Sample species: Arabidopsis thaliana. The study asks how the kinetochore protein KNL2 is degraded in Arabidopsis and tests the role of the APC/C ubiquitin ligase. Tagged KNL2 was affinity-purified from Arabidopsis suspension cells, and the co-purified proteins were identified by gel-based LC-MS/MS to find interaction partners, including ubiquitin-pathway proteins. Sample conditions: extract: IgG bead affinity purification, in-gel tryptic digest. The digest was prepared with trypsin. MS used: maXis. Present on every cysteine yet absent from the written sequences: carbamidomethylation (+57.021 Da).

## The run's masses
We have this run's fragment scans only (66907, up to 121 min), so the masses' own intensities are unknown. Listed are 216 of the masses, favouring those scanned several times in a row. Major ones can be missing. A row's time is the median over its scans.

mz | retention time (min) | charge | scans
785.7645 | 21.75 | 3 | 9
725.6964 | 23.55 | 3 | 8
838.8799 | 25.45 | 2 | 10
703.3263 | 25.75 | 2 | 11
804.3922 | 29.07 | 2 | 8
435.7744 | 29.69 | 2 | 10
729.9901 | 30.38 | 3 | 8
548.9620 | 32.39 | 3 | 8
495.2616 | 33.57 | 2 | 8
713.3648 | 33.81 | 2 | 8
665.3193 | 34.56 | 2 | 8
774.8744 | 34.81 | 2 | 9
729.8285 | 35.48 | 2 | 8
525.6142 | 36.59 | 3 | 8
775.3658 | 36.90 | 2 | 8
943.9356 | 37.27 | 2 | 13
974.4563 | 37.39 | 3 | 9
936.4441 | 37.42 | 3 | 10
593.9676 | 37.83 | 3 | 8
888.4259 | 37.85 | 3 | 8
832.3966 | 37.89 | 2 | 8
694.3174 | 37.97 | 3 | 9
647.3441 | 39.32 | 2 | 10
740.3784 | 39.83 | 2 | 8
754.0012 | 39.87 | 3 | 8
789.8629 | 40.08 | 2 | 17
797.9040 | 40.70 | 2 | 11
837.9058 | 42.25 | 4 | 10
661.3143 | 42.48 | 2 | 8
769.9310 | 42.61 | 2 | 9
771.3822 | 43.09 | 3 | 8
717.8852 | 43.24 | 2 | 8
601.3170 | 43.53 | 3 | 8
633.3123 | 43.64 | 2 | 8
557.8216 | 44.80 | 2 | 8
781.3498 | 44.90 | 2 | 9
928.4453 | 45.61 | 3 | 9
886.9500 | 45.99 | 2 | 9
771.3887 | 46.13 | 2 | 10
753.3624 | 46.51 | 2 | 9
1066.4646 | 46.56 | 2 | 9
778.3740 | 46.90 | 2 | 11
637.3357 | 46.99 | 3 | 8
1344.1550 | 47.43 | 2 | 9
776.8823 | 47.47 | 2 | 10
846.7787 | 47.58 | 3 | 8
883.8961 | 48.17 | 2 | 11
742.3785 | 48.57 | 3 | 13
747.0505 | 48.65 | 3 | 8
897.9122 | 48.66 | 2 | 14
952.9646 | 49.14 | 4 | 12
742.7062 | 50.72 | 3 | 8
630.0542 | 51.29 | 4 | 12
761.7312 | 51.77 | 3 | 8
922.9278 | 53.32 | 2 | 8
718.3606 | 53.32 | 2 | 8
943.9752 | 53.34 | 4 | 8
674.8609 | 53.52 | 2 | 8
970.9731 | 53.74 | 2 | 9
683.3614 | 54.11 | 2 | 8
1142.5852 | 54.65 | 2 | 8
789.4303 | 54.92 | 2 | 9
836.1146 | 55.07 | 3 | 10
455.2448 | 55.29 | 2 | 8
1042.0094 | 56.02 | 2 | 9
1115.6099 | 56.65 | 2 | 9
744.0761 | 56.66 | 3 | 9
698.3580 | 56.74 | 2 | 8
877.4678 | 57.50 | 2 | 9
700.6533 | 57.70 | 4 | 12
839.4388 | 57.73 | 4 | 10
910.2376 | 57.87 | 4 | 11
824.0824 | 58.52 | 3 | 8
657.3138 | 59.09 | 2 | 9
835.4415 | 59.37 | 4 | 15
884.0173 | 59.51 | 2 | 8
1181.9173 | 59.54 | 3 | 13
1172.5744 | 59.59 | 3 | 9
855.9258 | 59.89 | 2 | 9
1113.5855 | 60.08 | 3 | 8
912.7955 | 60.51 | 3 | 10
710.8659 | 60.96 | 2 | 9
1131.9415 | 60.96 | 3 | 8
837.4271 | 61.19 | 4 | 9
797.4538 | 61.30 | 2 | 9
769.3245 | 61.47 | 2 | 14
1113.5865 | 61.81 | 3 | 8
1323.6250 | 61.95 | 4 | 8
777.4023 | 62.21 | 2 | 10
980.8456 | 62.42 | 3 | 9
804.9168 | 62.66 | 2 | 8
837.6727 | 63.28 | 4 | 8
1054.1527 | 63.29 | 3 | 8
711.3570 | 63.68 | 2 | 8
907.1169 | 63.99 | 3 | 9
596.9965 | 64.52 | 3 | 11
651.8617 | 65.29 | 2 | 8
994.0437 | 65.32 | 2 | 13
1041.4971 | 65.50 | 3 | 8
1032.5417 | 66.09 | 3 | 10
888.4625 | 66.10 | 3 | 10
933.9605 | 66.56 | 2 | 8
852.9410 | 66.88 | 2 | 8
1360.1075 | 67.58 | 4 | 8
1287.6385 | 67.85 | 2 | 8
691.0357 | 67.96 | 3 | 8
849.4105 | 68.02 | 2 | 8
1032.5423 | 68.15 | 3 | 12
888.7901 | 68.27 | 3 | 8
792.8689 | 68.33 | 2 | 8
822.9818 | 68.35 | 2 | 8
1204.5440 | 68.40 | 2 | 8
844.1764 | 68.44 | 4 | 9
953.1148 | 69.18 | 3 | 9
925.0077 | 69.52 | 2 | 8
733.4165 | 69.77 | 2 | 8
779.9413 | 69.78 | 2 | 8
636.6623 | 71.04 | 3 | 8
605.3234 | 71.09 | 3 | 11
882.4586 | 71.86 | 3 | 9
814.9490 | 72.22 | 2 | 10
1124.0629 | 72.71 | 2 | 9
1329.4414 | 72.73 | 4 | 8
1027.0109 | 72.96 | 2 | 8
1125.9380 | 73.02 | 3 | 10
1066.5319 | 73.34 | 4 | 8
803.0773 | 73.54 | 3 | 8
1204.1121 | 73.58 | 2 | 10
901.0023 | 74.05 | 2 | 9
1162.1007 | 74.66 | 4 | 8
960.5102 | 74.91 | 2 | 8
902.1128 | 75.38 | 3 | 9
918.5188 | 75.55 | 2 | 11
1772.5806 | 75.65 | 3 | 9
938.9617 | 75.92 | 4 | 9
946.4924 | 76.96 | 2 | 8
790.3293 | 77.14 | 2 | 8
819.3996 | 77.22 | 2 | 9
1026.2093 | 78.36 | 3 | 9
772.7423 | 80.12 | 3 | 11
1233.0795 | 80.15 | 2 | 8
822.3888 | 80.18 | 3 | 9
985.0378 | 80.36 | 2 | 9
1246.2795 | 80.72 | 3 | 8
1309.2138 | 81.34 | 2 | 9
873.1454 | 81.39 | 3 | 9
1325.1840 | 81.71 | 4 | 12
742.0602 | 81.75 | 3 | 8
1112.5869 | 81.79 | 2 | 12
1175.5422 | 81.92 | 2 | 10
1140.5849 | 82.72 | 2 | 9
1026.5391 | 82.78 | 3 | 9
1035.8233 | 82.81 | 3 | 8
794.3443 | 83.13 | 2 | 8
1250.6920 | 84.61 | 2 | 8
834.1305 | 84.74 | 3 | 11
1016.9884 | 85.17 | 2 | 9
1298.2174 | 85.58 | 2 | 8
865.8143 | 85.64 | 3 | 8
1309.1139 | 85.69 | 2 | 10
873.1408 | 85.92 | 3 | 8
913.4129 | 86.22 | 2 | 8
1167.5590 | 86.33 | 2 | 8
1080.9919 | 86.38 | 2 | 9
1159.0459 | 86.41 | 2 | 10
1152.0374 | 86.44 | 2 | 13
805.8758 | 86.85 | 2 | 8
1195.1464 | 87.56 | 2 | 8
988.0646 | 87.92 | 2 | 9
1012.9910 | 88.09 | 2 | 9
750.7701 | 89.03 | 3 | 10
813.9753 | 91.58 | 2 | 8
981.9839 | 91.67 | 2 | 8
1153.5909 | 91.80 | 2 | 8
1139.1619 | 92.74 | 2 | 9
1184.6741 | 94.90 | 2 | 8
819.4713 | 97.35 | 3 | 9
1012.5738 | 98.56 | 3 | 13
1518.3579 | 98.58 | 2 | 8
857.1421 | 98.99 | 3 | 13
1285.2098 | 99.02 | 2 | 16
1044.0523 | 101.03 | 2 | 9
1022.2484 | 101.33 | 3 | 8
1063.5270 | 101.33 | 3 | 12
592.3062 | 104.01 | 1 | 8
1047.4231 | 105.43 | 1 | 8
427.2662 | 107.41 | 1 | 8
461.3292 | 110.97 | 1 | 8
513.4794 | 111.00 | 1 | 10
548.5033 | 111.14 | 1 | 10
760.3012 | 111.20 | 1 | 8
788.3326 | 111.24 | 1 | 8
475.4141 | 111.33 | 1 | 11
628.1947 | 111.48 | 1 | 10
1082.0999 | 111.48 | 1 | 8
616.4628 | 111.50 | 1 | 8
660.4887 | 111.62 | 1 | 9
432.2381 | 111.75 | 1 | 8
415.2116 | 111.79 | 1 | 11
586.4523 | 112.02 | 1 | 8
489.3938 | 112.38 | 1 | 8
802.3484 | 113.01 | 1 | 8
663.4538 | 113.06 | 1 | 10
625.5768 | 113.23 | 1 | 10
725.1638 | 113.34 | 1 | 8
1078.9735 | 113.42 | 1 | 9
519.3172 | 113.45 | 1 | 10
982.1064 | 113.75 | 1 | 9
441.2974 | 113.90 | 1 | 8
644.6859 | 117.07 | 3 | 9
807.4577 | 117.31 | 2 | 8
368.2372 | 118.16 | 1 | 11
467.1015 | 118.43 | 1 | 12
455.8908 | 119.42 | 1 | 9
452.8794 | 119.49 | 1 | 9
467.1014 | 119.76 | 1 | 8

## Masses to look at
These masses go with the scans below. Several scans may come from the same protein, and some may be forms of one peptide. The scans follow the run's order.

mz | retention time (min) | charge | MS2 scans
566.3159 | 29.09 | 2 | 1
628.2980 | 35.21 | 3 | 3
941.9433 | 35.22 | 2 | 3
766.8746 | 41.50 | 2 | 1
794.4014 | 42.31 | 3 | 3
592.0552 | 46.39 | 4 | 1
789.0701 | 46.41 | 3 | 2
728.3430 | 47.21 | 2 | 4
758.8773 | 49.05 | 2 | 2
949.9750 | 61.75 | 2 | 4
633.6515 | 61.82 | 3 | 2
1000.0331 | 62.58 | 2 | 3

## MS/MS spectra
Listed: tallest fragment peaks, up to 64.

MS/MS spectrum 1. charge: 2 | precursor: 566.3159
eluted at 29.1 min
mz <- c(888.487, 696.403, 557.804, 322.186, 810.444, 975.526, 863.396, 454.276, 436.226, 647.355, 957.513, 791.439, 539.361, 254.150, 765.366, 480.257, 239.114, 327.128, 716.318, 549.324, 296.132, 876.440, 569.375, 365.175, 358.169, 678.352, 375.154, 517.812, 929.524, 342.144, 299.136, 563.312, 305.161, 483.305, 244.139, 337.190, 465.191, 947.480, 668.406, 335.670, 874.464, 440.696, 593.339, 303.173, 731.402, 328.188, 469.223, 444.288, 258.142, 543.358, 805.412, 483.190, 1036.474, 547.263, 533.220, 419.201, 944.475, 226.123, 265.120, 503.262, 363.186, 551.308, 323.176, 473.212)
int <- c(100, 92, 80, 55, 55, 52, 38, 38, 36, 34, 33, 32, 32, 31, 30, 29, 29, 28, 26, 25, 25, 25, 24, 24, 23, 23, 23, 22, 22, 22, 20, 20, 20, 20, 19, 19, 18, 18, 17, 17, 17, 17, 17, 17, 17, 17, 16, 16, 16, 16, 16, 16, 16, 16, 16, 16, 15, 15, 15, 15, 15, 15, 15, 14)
What each peak is: 322.19 y2 +FR | 436.23 y3 +N | 678.35 y5 +LE | 791.44 y6 +L | 888.49 y7 +P | 975.53 y8 +S | 244.14 b2 +RS | 454.28 b4 +PL | 696.40 b6 +LE | 810.44 b7 +N | 957.51 b8 +F | 305.16 y2-NH3 | 419.20 y3-NH3 | 547.26 y4-H2O | 668.41 a6 | 557.80 prec-NH3 2+
Call: RSPLLENFR [99%]
From: RAN GTPase-activating protein 2 (RANGAP2, Q9M651)

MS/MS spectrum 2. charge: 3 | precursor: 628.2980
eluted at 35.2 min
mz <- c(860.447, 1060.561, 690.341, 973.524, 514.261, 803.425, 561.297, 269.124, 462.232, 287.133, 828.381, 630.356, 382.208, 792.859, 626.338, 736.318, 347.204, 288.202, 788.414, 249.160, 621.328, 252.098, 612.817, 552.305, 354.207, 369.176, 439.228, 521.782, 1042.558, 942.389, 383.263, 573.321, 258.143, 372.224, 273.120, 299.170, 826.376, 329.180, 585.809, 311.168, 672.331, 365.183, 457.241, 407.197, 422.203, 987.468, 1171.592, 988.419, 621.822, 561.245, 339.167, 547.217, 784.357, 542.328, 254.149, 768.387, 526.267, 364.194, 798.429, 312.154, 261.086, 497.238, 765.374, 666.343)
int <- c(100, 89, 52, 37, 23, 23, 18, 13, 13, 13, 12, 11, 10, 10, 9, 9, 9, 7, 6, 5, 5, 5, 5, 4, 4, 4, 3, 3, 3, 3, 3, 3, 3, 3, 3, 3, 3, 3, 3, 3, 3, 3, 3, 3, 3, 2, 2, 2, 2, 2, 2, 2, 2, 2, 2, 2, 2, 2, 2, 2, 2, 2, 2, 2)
What each peak is: 407.20 y3 +MEK | 942.39 y7 | 736.32 y12 2+ | 792.86 y13 2+ +L | 828.38 y14 2+ +A | 299.17 b4 | 258.14 y2-H2O | 784.36 y13-NH3 2+
Call: GGIALSEALEHCTHMEK [90%]
From: RAN GTPase-activating protein 2 (RANGAP2, Q9M651)

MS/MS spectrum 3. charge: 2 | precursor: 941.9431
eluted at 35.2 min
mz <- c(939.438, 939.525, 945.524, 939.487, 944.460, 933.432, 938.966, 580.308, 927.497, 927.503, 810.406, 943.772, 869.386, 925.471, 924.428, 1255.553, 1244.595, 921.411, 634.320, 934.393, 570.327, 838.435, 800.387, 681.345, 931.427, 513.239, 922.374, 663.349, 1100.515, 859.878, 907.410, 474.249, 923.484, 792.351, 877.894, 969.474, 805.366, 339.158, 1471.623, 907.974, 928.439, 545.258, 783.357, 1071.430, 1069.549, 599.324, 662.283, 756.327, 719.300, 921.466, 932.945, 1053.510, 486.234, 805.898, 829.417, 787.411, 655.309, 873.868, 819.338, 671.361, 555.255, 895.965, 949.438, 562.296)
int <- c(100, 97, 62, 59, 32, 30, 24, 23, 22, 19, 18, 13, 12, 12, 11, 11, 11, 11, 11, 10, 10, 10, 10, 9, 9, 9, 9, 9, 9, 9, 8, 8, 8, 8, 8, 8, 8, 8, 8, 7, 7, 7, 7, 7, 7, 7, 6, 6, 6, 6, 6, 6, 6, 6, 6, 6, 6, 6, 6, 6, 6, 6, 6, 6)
What each peak is: 1071.43 y8 | 1255.55 y10 +AL | 1471.62 y12 +SE | 681.35 b8-H2O | 923.48 b10-H2O | 859.88 b16-H2O 2+ | 932.95 prec-H2O 2+ | 933.43 prec-NH3 2+
Call: GGIALSEALEHCTHMEK [60%]
From: RAN GTPase-activating protein 2 (RANGAP2, Q9M651), if the peptide is right

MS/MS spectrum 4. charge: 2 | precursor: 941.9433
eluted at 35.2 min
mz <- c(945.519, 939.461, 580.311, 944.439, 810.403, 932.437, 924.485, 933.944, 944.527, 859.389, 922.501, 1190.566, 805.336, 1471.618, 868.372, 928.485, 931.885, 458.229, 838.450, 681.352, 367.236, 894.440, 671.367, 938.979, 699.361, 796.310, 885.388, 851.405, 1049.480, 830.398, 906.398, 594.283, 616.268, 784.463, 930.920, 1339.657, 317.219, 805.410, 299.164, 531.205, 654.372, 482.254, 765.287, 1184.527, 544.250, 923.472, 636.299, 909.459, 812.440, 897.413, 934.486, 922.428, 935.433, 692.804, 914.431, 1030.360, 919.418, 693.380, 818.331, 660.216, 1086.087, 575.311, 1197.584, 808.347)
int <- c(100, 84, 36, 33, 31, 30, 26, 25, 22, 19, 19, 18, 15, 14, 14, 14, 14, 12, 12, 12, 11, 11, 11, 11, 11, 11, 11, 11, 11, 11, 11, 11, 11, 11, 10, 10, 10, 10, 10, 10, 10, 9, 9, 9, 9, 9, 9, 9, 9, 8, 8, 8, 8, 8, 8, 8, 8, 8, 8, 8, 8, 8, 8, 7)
What each peak is: 544.25 y4 | 805.34 y6 +CT | 1184.53 y9 +LEH | 692.80 y11 2+ +EA | 1471.62 y12 +S | 699.36 b8 | 812.44 b9 +L | 1339.66 b13 | 681.35 b8-H2O | 923.47 b10-H2O | 671.37 a8
Call: GGIALSEALEHCTHMEK [90%]
From: RAN GTPase-activating protein 2 (RANGAP2, Q9M651)

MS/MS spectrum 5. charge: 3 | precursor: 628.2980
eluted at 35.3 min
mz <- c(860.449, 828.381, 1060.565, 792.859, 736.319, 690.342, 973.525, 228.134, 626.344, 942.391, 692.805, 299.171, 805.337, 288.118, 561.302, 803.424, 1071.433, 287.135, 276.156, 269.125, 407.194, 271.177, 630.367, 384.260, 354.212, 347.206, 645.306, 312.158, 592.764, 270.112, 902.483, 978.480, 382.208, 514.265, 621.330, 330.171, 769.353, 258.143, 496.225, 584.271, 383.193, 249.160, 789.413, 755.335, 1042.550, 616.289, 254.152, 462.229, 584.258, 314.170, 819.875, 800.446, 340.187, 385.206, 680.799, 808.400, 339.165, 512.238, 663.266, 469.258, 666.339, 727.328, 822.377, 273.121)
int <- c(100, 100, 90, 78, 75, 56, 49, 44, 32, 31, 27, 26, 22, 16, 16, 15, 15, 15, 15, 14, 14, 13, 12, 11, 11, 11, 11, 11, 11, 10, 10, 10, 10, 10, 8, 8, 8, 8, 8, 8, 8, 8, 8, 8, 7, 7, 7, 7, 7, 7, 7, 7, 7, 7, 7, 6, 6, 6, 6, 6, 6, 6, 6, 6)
The same precursor as scan 2 and at about the same time. Recurring here: that scan's b4, y3, y7, y12 2+, y13 2+ and y14 2+.
What each peak is: 276.16 y2 +EK | 407.19 y3 +M | 645.31 y5 +TH | 805.34 y6 +C | 942.39 y7 +H | 1071.43 y8 +E | 592.76 y9 2+ +L | 692.81 y11 2+ +EA | 736.32 y12 2+ +S | 792.86 y13 2+ +L | 828.38 y14 2+ +A | 228.13 b3 +GGI | 299.17 b4 +A | 258.14 y2-H2O | 271.18 a4 | 288.12 internal-SEA | 314.17 internal-EAL
Call: GGIALSEALEHCTHMEK [99%]
From: RAN GTPase-activating protein 2 (RANGAP2, Q9M651)

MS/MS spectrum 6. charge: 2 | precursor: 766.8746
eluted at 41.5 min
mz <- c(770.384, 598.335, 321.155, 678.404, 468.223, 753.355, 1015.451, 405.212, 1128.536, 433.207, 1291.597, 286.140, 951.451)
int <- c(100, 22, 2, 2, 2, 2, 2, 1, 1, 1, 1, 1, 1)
What each peak is: 1015.45 y8 | 1128.54 y9 +I | 1291.60 y10 +Y | 405.21 b3 +LQY | 951.45 y8-CH4SO
Call: LQYIDM[Oxidation]STNYIR [90%]
From: RAN GTPase-activating protein 2 (RANGAP2, Q9M651)

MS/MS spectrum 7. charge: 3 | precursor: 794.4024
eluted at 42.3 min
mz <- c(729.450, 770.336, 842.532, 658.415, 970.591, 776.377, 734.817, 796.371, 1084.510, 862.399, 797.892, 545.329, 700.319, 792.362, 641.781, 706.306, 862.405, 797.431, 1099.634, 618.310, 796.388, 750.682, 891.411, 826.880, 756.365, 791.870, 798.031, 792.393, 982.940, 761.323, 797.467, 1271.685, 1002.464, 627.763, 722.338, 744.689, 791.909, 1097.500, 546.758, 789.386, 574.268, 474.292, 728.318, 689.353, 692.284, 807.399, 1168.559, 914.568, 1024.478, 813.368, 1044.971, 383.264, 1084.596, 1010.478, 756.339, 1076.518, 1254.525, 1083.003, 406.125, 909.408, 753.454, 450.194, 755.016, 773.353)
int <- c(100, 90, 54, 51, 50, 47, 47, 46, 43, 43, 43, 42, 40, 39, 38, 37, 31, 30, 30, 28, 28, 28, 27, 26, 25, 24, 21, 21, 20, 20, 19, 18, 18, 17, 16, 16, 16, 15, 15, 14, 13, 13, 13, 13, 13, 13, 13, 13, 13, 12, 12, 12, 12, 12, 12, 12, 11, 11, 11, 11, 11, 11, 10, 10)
What each peak is: 474.29 y4 | 545.33 y5 +A | 658.42 y6 +I | 729.45 y7 +A | 842.53 y8 +L | 970.59 y10 +GA | 1099.63 y11 +E | 1271.69 y13 +GD | 641.78 b11 2+ | 706.31 b12 2+ +E | 734.82 b13 2+ +G | 770.34 b14 2+ +A | 826.88 b15 2+ +L | 862.40 b16 2+ +A | 1076.52 y20-NH3 2+ | 546.76 b9-H2O 2+ | 761.32 b14-H2O 2+
Call: VLHFHNNM[Oxidation]TGDEGALAIAEVVK [90%]
From: RAN GTPase-activating protein 2 (RANGAP2, Q9M651)

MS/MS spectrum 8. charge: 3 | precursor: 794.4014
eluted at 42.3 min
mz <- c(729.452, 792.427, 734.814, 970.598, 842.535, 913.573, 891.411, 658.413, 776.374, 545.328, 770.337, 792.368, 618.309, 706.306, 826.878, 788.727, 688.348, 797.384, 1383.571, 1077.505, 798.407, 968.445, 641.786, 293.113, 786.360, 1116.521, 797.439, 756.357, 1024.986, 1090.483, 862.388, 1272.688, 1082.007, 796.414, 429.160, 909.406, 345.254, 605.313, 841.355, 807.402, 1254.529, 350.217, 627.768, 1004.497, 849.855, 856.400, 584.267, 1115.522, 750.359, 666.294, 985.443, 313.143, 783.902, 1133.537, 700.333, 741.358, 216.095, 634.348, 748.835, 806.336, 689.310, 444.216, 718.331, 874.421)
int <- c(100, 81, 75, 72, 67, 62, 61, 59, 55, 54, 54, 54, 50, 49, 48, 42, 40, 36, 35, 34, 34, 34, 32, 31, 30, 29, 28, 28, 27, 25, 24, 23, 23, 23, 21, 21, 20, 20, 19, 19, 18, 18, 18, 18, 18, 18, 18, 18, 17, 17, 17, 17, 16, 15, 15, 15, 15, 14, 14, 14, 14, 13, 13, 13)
Same precursor as scan 7 and at about the same time. Recurring here: that scan's b14 2+, b15 2+, b16 2+, y5, y6, y7, y8 and y10.
What each peak is: 345.25 y3 +VVK | 545.33 y5 +AE | 658.41 y6 +I | 729.45 y7 +A | 842.54 y8 +L | 913.57 y9 +A | 970.60 y10 +G | 874.42 y17 2+ | 350.22 b3 +VLH | 634.35 b5 +FH | 584.27 b10 2+ | 641.79 b11 2+ +D | 706.31 b12 2+ +E | 734.81 b13 2+ +G | 770.34 b14 2+ +A | 826.88 b15 2+ +L | 862.39 b16 2+ +A | 788.73 prec-NH3 3+
Call: VLHFHNNM[Oxidation]TGDEGALAIAEVVK [99%]
From: RAN GTPase-activating protein 2 (RANGAP2, Q9M651)

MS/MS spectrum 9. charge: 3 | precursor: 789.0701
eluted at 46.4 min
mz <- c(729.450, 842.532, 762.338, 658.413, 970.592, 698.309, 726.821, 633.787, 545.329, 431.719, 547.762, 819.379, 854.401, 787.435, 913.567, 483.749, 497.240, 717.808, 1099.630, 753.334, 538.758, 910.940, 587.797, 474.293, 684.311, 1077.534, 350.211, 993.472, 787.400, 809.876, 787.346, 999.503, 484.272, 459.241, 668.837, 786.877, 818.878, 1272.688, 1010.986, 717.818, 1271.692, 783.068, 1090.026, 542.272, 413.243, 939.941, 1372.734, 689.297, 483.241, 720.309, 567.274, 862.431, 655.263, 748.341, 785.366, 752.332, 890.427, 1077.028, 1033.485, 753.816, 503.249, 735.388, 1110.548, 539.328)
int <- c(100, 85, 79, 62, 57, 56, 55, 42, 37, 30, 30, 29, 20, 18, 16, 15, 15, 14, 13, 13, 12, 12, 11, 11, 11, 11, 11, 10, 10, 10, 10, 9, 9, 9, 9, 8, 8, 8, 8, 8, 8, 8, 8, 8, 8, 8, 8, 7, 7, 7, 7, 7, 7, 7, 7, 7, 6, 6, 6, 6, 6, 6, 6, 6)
Compared with scan 8, the neutral mass is about 15.99 Da lighter. Recurring here: scan 8's y5, y6, y7, y8, y9 and y10. Moved by the same mass, divided by the ion's charge: that scan's b11 2+ to 633.79, b12 2+ to 698.31, b13 2+ to 726.82, b14 2+ to 762.34, b15 2+ to 818.88.
What each peak is: 474.29 y4 | 545.33 y5 +A | 658.41 y6 +I | 729.45 y7 +A | 842.53 y8 +L | 913.57 y9 +A | 970.59 y10 +G | 1099.63 y11 +E | 1271.69 y13 +GD | 1372.73 y14 +T | 1077.03 y20 2+ | 862.43 b7 | 431.72 b7 2+ | 993.47 b8 +M | 497.24 b8 2+ | 547.76 b9 2+ +T | 633.79 b11 2+ +GD | 698.31 b12 2+ +E | 726.82 b13 2+ +G | 762.34 b14 2+ +A | 818.88 b15 2+ +L | 854.40 b16 2+ +A | 910.94 b17 2+ +I | 1010.99 b19 2+ +AE | 538.76 b9-H2O 2+ | 567.27 b10-H2O 2+ | 689.30 b12-H2O 2+ | 717.82 b13-H2O 2+ | 753.33 b14-H2O 2+ | 809.88 b15-H2O 2+ | 783.07 prec-H2O 3+ | 413.24 internal-IAEV | 1077.53 y20 2+ isotope | 1272.69 y13 isotope
Call: VLHFHNNMTGDEGALAIAEVVK [99%]
From: RAN GTPase-activating protein 2 (RANGAP2, Q9M651)

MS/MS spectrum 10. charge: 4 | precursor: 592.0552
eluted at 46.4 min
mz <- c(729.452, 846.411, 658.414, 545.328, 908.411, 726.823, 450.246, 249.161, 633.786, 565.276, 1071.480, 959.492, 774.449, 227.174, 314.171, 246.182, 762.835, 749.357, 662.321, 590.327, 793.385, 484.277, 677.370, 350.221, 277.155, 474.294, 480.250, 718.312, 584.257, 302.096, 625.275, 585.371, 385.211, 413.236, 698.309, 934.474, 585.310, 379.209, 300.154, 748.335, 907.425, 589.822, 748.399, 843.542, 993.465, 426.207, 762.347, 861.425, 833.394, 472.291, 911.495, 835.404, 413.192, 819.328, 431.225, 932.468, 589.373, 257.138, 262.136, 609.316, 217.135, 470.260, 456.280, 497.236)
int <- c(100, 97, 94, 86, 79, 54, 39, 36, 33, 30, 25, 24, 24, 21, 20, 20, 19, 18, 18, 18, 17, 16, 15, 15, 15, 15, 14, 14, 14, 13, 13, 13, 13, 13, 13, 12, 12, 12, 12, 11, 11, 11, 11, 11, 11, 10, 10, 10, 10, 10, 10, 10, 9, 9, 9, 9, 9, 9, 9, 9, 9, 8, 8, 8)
Same neutral mass as scan 9, at another charge and at about the same time. The peaks in common include that scan's b11 2+, b12 2+, b13 2+, b14 2+, y4, y5, y6 and y7.
What each peak is: 246.18 y2 +VK | 474.29 y4 +EV | 545.33 y5 +A | 658.41 y6 +I | 729.45 y7 +A | 350.22 b3 +VLH | 748.40 b6 +FHN | 993.47 b8 +NM | 497.24 b8 2+ | 633.79 b11 2+ +TGD | 698.31 b12 2+ +E | 726.82 b13 2+ +G | 762.35 b14 2+ +A | 456.28 y4-H2O | 625.28 b11-NH3 2+ | 718.31 b13-NH3 2+ | 300.15 internal-AEV | 314.17 internal-IAE | 385.21 internal-AIAE
Call: VLHFHNNMTGDEGALAIAEVVK [99%]
From: RAN GTPase-activating protein 2 (RANGAP2, Q9M651)

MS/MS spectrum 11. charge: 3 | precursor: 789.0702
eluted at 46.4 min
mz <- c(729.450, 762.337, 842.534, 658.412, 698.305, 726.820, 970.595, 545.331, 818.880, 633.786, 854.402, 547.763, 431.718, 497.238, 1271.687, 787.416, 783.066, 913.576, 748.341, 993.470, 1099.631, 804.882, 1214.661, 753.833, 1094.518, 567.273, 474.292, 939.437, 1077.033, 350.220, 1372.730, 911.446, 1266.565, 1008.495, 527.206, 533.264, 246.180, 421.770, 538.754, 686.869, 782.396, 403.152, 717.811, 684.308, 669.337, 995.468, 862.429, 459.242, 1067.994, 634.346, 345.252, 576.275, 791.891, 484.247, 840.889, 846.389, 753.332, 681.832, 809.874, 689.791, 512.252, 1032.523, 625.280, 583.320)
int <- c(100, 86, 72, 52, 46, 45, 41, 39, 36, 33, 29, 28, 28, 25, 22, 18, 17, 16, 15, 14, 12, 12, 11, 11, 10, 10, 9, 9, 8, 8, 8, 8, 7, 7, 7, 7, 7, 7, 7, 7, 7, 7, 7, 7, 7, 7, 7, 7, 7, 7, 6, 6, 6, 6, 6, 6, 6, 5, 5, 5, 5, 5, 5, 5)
Same precursor as scan 9 and at about the same time. Shared peaks include that scan's y7, y8, y9, y10, y11, y13, y14 and y20 2+.
What each peak is: 246.18 y2 +VK | 345.25 y3 +V | 474.29 y4 +E | 545.33 y5 +A | 658.41 y6 +I | 729.45 y7 +A | 842.53 y8 +L | 421.77 y8 2+ | 913.58 y9 +A | 970.60 y10 +G | 1099.63 y11 +E | 1214.66 y12 +D | 1271.69 y13 +G | 1372.73 y14 +T | 686.87 y14 2+ | 1008.50 y19 2+ | 1077.03 y20 2+ +H | 350.22 b3 +VLH | 634.35 b5 +FH | 862.43 b7 +NN | 431.72 b7 2+ | 993.47 b8 +M | 497.24 b8 2+ | 1094.52 b9 +T | 547.76 b9 2+ | 576.28 b10 2+ +G | 1266.57 b11 +D | 633.79 b11 2+ | 698.31 b12 2+ +E | 726.82 b13 2+ +G | 762.34 b14 2+ +A | 818.88 b15 2+ +L | 854.40 b16 2+ +A | 538.75 b9-H2O 2+ | 567.27 b10-H2O 2+ | 625.28 b11-NH3 2+ | 689.79 b12-NH3 2+ | 717.81 b13-H2O 2+ | 753.33 b14-H2O 2+ | 809.87 b15-H2O 2+ | 783.07 prec-H2O 3+
Call: VLHFHNNMTGDEGALAIAEVVK [99%]
From: RAN GTPase-activating protein 2 (RANGAP2, Q9M651)

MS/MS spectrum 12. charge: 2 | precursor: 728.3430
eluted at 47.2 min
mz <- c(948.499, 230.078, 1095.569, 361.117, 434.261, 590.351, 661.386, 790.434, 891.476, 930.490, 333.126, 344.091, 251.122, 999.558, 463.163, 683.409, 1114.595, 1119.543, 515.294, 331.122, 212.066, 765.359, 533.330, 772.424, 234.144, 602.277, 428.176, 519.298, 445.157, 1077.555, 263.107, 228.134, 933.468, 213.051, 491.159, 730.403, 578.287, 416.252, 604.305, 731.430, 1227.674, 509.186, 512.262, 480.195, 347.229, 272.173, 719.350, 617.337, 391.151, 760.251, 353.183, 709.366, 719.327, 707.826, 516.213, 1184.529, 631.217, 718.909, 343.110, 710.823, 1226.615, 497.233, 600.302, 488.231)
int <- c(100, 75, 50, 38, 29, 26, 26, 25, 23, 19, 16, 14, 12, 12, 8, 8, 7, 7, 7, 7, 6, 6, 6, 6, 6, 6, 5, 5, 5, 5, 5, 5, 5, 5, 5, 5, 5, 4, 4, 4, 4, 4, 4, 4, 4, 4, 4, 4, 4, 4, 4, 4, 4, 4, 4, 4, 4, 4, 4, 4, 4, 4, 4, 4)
What each peak is: 234.14 y2 +SK | 347.23 y3 +L | 434.26 y4 +S | 533.33 y5 +V | 590.35 y6 +G | 661.39 y7 +A | 790.43 y8 +E | 891.48 y9 +T | 948.50 y10 +G | 1095.57 y11 +F | 1226.62 y12 +M | 230.08 b2 +DN | 361.12 b3 +M | 416.25 y4-H2O | 772.42 y8-H2O | 930.49 y10-H2O | 1077.56 y11-H2O | 212.07 b2-H2O | 213.05 b2-NH3 | 343.11 b3-H2O | 344.09 b3-NH3 | 491.16 b4-NH3 | 333.13 a3 | 228.13 internal-AGV
Call: DNMFGTEAGVSLSK [99%]
From: RAN GTPase-activating protein 2 (RANGAP2, Q9M651)

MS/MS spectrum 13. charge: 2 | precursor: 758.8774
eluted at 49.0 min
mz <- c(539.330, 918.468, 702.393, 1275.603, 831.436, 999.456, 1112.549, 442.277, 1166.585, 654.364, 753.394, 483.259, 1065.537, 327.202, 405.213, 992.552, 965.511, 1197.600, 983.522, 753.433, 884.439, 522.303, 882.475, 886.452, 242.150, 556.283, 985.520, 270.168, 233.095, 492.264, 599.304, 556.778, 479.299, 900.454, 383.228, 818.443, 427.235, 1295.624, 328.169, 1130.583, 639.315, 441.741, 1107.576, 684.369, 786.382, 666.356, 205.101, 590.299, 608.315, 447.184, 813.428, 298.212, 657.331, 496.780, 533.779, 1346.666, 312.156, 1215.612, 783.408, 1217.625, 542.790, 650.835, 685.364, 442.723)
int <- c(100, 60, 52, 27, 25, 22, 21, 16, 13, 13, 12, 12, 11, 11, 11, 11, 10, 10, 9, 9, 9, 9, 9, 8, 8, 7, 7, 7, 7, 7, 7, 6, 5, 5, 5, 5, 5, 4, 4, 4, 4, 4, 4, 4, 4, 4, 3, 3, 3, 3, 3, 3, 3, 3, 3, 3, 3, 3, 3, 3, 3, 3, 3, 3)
Against scan 6, this peptide measures about 15.99 Da lighter. Recurring here: scan 6's b3. Shifted by that mass: scan 6's y8 to 999.46, y9 to 1112.55, y10 to 1275.60.
What each peak is: 666.36 y5 | 753.39 y6 +S | 884.44 y7 +M | 442.72 y7 2+ | 999.46 y8 +D | 1112.55 y9 +I | 556.78 y9 2+ | 1275.60 y10 +Y | 242.15 b2 +LQ | 405.21 b3 +Y
Call: LQYIDMSTNYIR [99%]
From: RAN GTPase-activating protein 2 (RANGAP2, Q9M651)

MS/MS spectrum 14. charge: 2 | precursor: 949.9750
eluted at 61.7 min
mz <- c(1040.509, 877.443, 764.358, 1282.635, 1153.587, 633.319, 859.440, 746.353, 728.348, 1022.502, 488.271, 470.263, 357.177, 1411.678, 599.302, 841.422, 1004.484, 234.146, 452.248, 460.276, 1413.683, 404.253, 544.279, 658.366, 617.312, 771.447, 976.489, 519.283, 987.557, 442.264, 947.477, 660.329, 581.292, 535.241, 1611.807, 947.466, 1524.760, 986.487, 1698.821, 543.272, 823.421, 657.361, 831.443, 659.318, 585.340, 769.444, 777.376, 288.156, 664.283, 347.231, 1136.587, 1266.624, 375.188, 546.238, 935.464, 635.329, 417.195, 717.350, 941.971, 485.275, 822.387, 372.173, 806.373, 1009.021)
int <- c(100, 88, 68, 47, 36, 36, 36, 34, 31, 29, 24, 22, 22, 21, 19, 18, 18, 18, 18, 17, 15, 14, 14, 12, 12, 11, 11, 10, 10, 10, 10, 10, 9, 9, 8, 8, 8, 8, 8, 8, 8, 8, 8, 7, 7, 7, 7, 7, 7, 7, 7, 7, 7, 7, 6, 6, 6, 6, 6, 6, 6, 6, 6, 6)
What each peak is: 234.15 y2 +SK | 347.23 y3 +I | 404.25 y4 +G | 519.28 y5 +D | 633.32 y6 +N | 764.36 y7 +M | 877.44 y8 +L | 1040.51 y9 +Y | 1153.59 y10 +L | 1282.64 y11 +E | 1411.68 y12 +E | 1524.76 y13 +L | 1611.81 y14 +S | 1698.82 y15 +S | 288.16 b3 +SLS | 375.19 b4 +S | 488.27 b5 +L | 617.31 b6 +E | 746.35 b7 +E | 859.44 b8 +L | 1022.50 b9 +Y | 1266.62 b11 +LM | 357.18 b4-H2O | 470.26 b5-H2O | 599.30 b6-H2O | 728.35 b7-H2O | 841.42 b8-H2O | 1004.48 b9-H2O | 460.28 a5 | 831.44 a8 | 372.17 internal-LEE | 417.20 internal-SSLE | 535.24 internal-EELY
Call: SLSSLEELYLMNDGISK [99%]
From: RAN GTPase-activating protein 2 (RANGAP2, Q9M651)

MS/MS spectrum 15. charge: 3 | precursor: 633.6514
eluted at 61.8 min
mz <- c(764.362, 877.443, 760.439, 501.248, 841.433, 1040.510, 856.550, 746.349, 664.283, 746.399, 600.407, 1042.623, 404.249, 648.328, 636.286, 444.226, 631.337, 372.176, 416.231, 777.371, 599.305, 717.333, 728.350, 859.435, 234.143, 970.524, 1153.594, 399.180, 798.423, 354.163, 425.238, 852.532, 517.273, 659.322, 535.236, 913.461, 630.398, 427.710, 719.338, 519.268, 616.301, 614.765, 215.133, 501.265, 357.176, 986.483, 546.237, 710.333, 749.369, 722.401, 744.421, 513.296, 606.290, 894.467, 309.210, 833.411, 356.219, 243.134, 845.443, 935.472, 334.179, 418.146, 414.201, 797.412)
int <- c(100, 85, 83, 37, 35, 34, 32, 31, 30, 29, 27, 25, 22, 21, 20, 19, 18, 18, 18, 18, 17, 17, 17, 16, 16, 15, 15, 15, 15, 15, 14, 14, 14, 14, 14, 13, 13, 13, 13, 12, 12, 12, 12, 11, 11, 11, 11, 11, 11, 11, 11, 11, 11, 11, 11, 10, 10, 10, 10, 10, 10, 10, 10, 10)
The same neutral mass as scan 14, in a different charge state and at about the same time. The peaks in common include scan 14's b7, b8, y2, y4, y7, y8, y9 and y10.
What each peak is: 234.14 y2 +SK | 404.25 y4 +GI | 519.27 y5 +D | 764.36 y7 +MN | 877.44 y8 +L | 1040.51 y9 +Y | 1153.59 y10 +L | 746.35 b7 | 859.44 b8 +L | 501.27 y5-H2O | 616.30 y6-NH3 | 357.18 b4-H2O | 599.31 b6-H2O | 728.35 b7-H2O | 841.43 b8-H2O | 354.16 internal-LEE-H2O | 372.18 internal-LEE | 535.24 internal-EELY
Call: SLSSLEELYLMNDGISK [90%]
From: RAN GTPase-activating protein 2 (RANGAP2, Q9M651)

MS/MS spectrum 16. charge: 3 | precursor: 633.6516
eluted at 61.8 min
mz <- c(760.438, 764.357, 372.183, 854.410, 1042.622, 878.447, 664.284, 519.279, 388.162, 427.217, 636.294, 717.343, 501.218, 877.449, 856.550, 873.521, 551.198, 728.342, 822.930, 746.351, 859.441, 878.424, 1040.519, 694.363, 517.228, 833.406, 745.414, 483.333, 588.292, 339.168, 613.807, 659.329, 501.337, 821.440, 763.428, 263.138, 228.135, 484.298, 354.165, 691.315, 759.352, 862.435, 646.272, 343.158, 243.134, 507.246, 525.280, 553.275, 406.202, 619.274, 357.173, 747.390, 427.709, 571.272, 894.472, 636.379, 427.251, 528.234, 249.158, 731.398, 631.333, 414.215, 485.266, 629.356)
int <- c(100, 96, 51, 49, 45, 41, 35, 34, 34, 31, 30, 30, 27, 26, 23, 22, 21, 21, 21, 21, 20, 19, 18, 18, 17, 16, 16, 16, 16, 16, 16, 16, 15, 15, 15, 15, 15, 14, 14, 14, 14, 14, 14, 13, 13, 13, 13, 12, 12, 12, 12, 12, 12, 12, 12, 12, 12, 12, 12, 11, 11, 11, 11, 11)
The same precursor as scan 15 and at about the same time. Shared peaks include scan 15's b7, b8, y5, y7, y8 and y9.
What each peak is: 519.28 y5 | 764.36 y7 +MN | 877.45 y8 +L | 1040.52 y9 +Y | 746.35 b7 | 859.44 b8 +L | 357.17 b4-H2O | 728.34 b7-H2O
Call: SLSSLEELYLMNDGISK [90%]
From: RAN GTPase-activating protein 2 (RANGAP2, Q9M651)

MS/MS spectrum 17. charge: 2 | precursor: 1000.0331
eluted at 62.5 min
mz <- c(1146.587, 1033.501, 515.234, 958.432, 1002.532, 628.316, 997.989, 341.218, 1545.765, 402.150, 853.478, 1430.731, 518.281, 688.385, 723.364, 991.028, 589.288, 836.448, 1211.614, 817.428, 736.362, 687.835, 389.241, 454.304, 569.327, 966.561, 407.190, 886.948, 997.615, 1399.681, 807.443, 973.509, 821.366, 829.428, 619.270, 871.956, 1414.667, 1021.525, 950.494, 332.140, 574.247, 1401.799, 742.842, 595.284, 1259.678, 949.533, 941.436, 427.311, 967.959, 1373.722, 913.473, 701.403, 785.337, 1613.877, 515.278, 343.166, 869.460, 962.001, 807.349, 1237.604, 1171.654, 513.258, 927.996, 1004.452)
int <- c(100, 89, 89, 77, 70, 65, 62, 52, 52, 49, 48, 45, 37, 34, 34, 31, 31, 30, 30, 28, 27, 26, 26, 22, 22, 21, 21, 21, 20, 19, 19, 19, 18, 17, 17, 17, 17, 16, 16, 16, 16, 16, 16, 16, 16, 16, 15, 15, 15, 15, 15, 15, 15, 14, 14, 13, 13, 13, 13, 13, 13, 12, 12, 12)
What each peak is: 389.24 y3 +ELK | 518.28 y4 +E | 688.39 y6 +GI | 817.43 y7 +E | 1033.50 y9 +SE | 1146.59 y10 +I | 1259.68 y11 +I | 1373.72 y12 +N | 1430.73 y13 +G | 1545.77 y14 +D | 886.95 y16 2+ +NI | 341.22 b3 +LLN | 454.30 b4 +I | 569.33 b5 +D | 853.48 b8 +GNI | 966.56 b9 +I | 723.36 b7-NH3 | 836.45 b8-NH3 | 949.53 b9-NH3 | 991.03 prec-H2O 2+
Call: LLNIDGNIISEEGIEELK [99%]
From: RAN GTPase-activating protein 2 (RANGAP2, Q9M651)

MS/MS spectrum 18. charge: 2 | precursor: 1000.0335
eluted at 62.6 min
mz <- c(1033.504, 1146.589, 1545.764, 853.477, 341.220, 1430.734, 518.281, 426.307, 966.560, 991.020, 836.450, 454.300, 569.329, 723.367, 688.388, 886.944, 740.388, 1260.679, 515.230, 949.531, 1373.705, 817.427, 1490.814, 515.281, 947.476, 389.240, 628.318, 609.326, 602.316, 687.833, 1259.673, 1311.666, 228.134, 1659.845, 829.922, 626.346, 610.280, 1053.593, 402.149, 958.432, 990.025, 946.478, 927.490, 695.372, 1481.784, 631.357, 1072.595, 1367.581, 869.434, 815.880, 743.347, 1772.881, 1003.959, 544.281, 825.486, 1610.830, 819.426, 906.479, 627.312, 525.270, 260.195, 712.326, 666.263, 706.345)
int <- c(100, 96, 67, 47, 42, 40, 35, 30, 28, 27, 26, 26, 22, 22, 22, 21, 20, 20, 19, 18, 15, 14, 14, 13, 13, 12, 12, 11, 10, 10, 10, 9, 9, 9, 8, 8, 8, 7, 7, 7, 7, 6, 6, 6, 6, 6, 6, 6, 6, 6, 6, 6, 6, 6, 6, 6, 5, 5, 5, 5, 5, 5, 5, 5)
Same precursor as scan 17 and at about the same time. Recurring here: scan 17's y7, y9, y10, y11, y12, y13, y14 and y16 2+.
What each peak is: 260.20 y2 +LK | 389.24 y3 +E | 518.28 y4 +E | 631.36 y5 +I | 688.39 y6 +G | 817.43 y7 +E | 946.48 y8 +E | 1033.50 y9 +S | 1146.59 y10 +I | 1259.67 y11 +I | 1373.71 y12 +N | 1430.73 y13 +G | 1545.76 y14 +D | 829.92 y15 2+ +I | 1772.88 y16 +N | 886.94 y16 2+ | 341.22 b3 +LLN | 454.30 b4 +I | 569.33 b5 +D | 626.35 b6 +G | 740.39 b7 +N | 853.48 b8 +I | 966.56 b9 +I | 1053.59 b10 +S | 1311.67 b12 +EE | 1481.78 b14 +GI | 1610.83 b15 +E | 609.33 b6-NH3 | 723.37 b7-NH3 | 836.45 b8-NH3 | 949.53 b9-NH3 | 426.31 a4 | 825.49 a8 | 991.02 prec-H2O 2+ | 228.13 internal-LN
Call: LLNIDGNIISEEGIEELK [99%]
From: RAN GTPase-activating protein 2 (RANGAP2, Q9M651)

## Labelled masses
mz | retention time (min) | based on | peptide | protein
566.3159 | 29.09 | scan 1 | RSPLLENFR | RANGAP2
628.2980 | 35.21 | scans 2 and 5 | GGIALSEALEHCTHMEK | RANGAP2
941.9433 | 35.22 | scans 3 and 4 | GGIALSEALEHCTHMEK | RANGAP2
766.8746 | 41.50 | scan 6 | LQYIDM[Oxidation]STNYIR | RANGAP2
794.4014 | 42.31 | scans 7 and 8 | VLHFHNNM[Oxidation]TGDEGALAIAEVVK | RANGAP2
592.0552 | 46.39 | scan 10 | VLHFHNNMTGDEGALAIAEVVK | RANGAP2
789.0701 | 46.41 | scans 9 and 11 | VLHFHNNMTGDEGALAIAEVVK | RANGAP2
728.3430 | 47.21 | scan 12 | DNMFGTEAGVSLSK | RANGAP2
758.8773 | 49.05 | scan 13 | LQYIDMSTNYIR | RANGAP2
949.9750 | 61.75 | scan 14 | SLSSLEELYLMNDGISK | RANGAP2
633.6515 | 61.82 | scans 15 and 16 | SLSSLEELYLMNDGISK | RANGAP2
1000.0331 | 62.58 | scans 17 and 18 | LLNIDGNIISEEGIEELK | RANGAP2

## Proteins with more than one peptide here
- Scans 1, 2, 4, 5, 6, 7, 8, 9, 10, 11, 12, 13, 14, 15, 16, 17 and 18: 7 peptides of RAN GTPase-activating protein 2 (RANGAP2, Q9M651). These scans cover residues 240-256, 274-304, 314-330, 335-348, 442-453 and 472-489 of its 545 residues. Scan 3 may belong here too.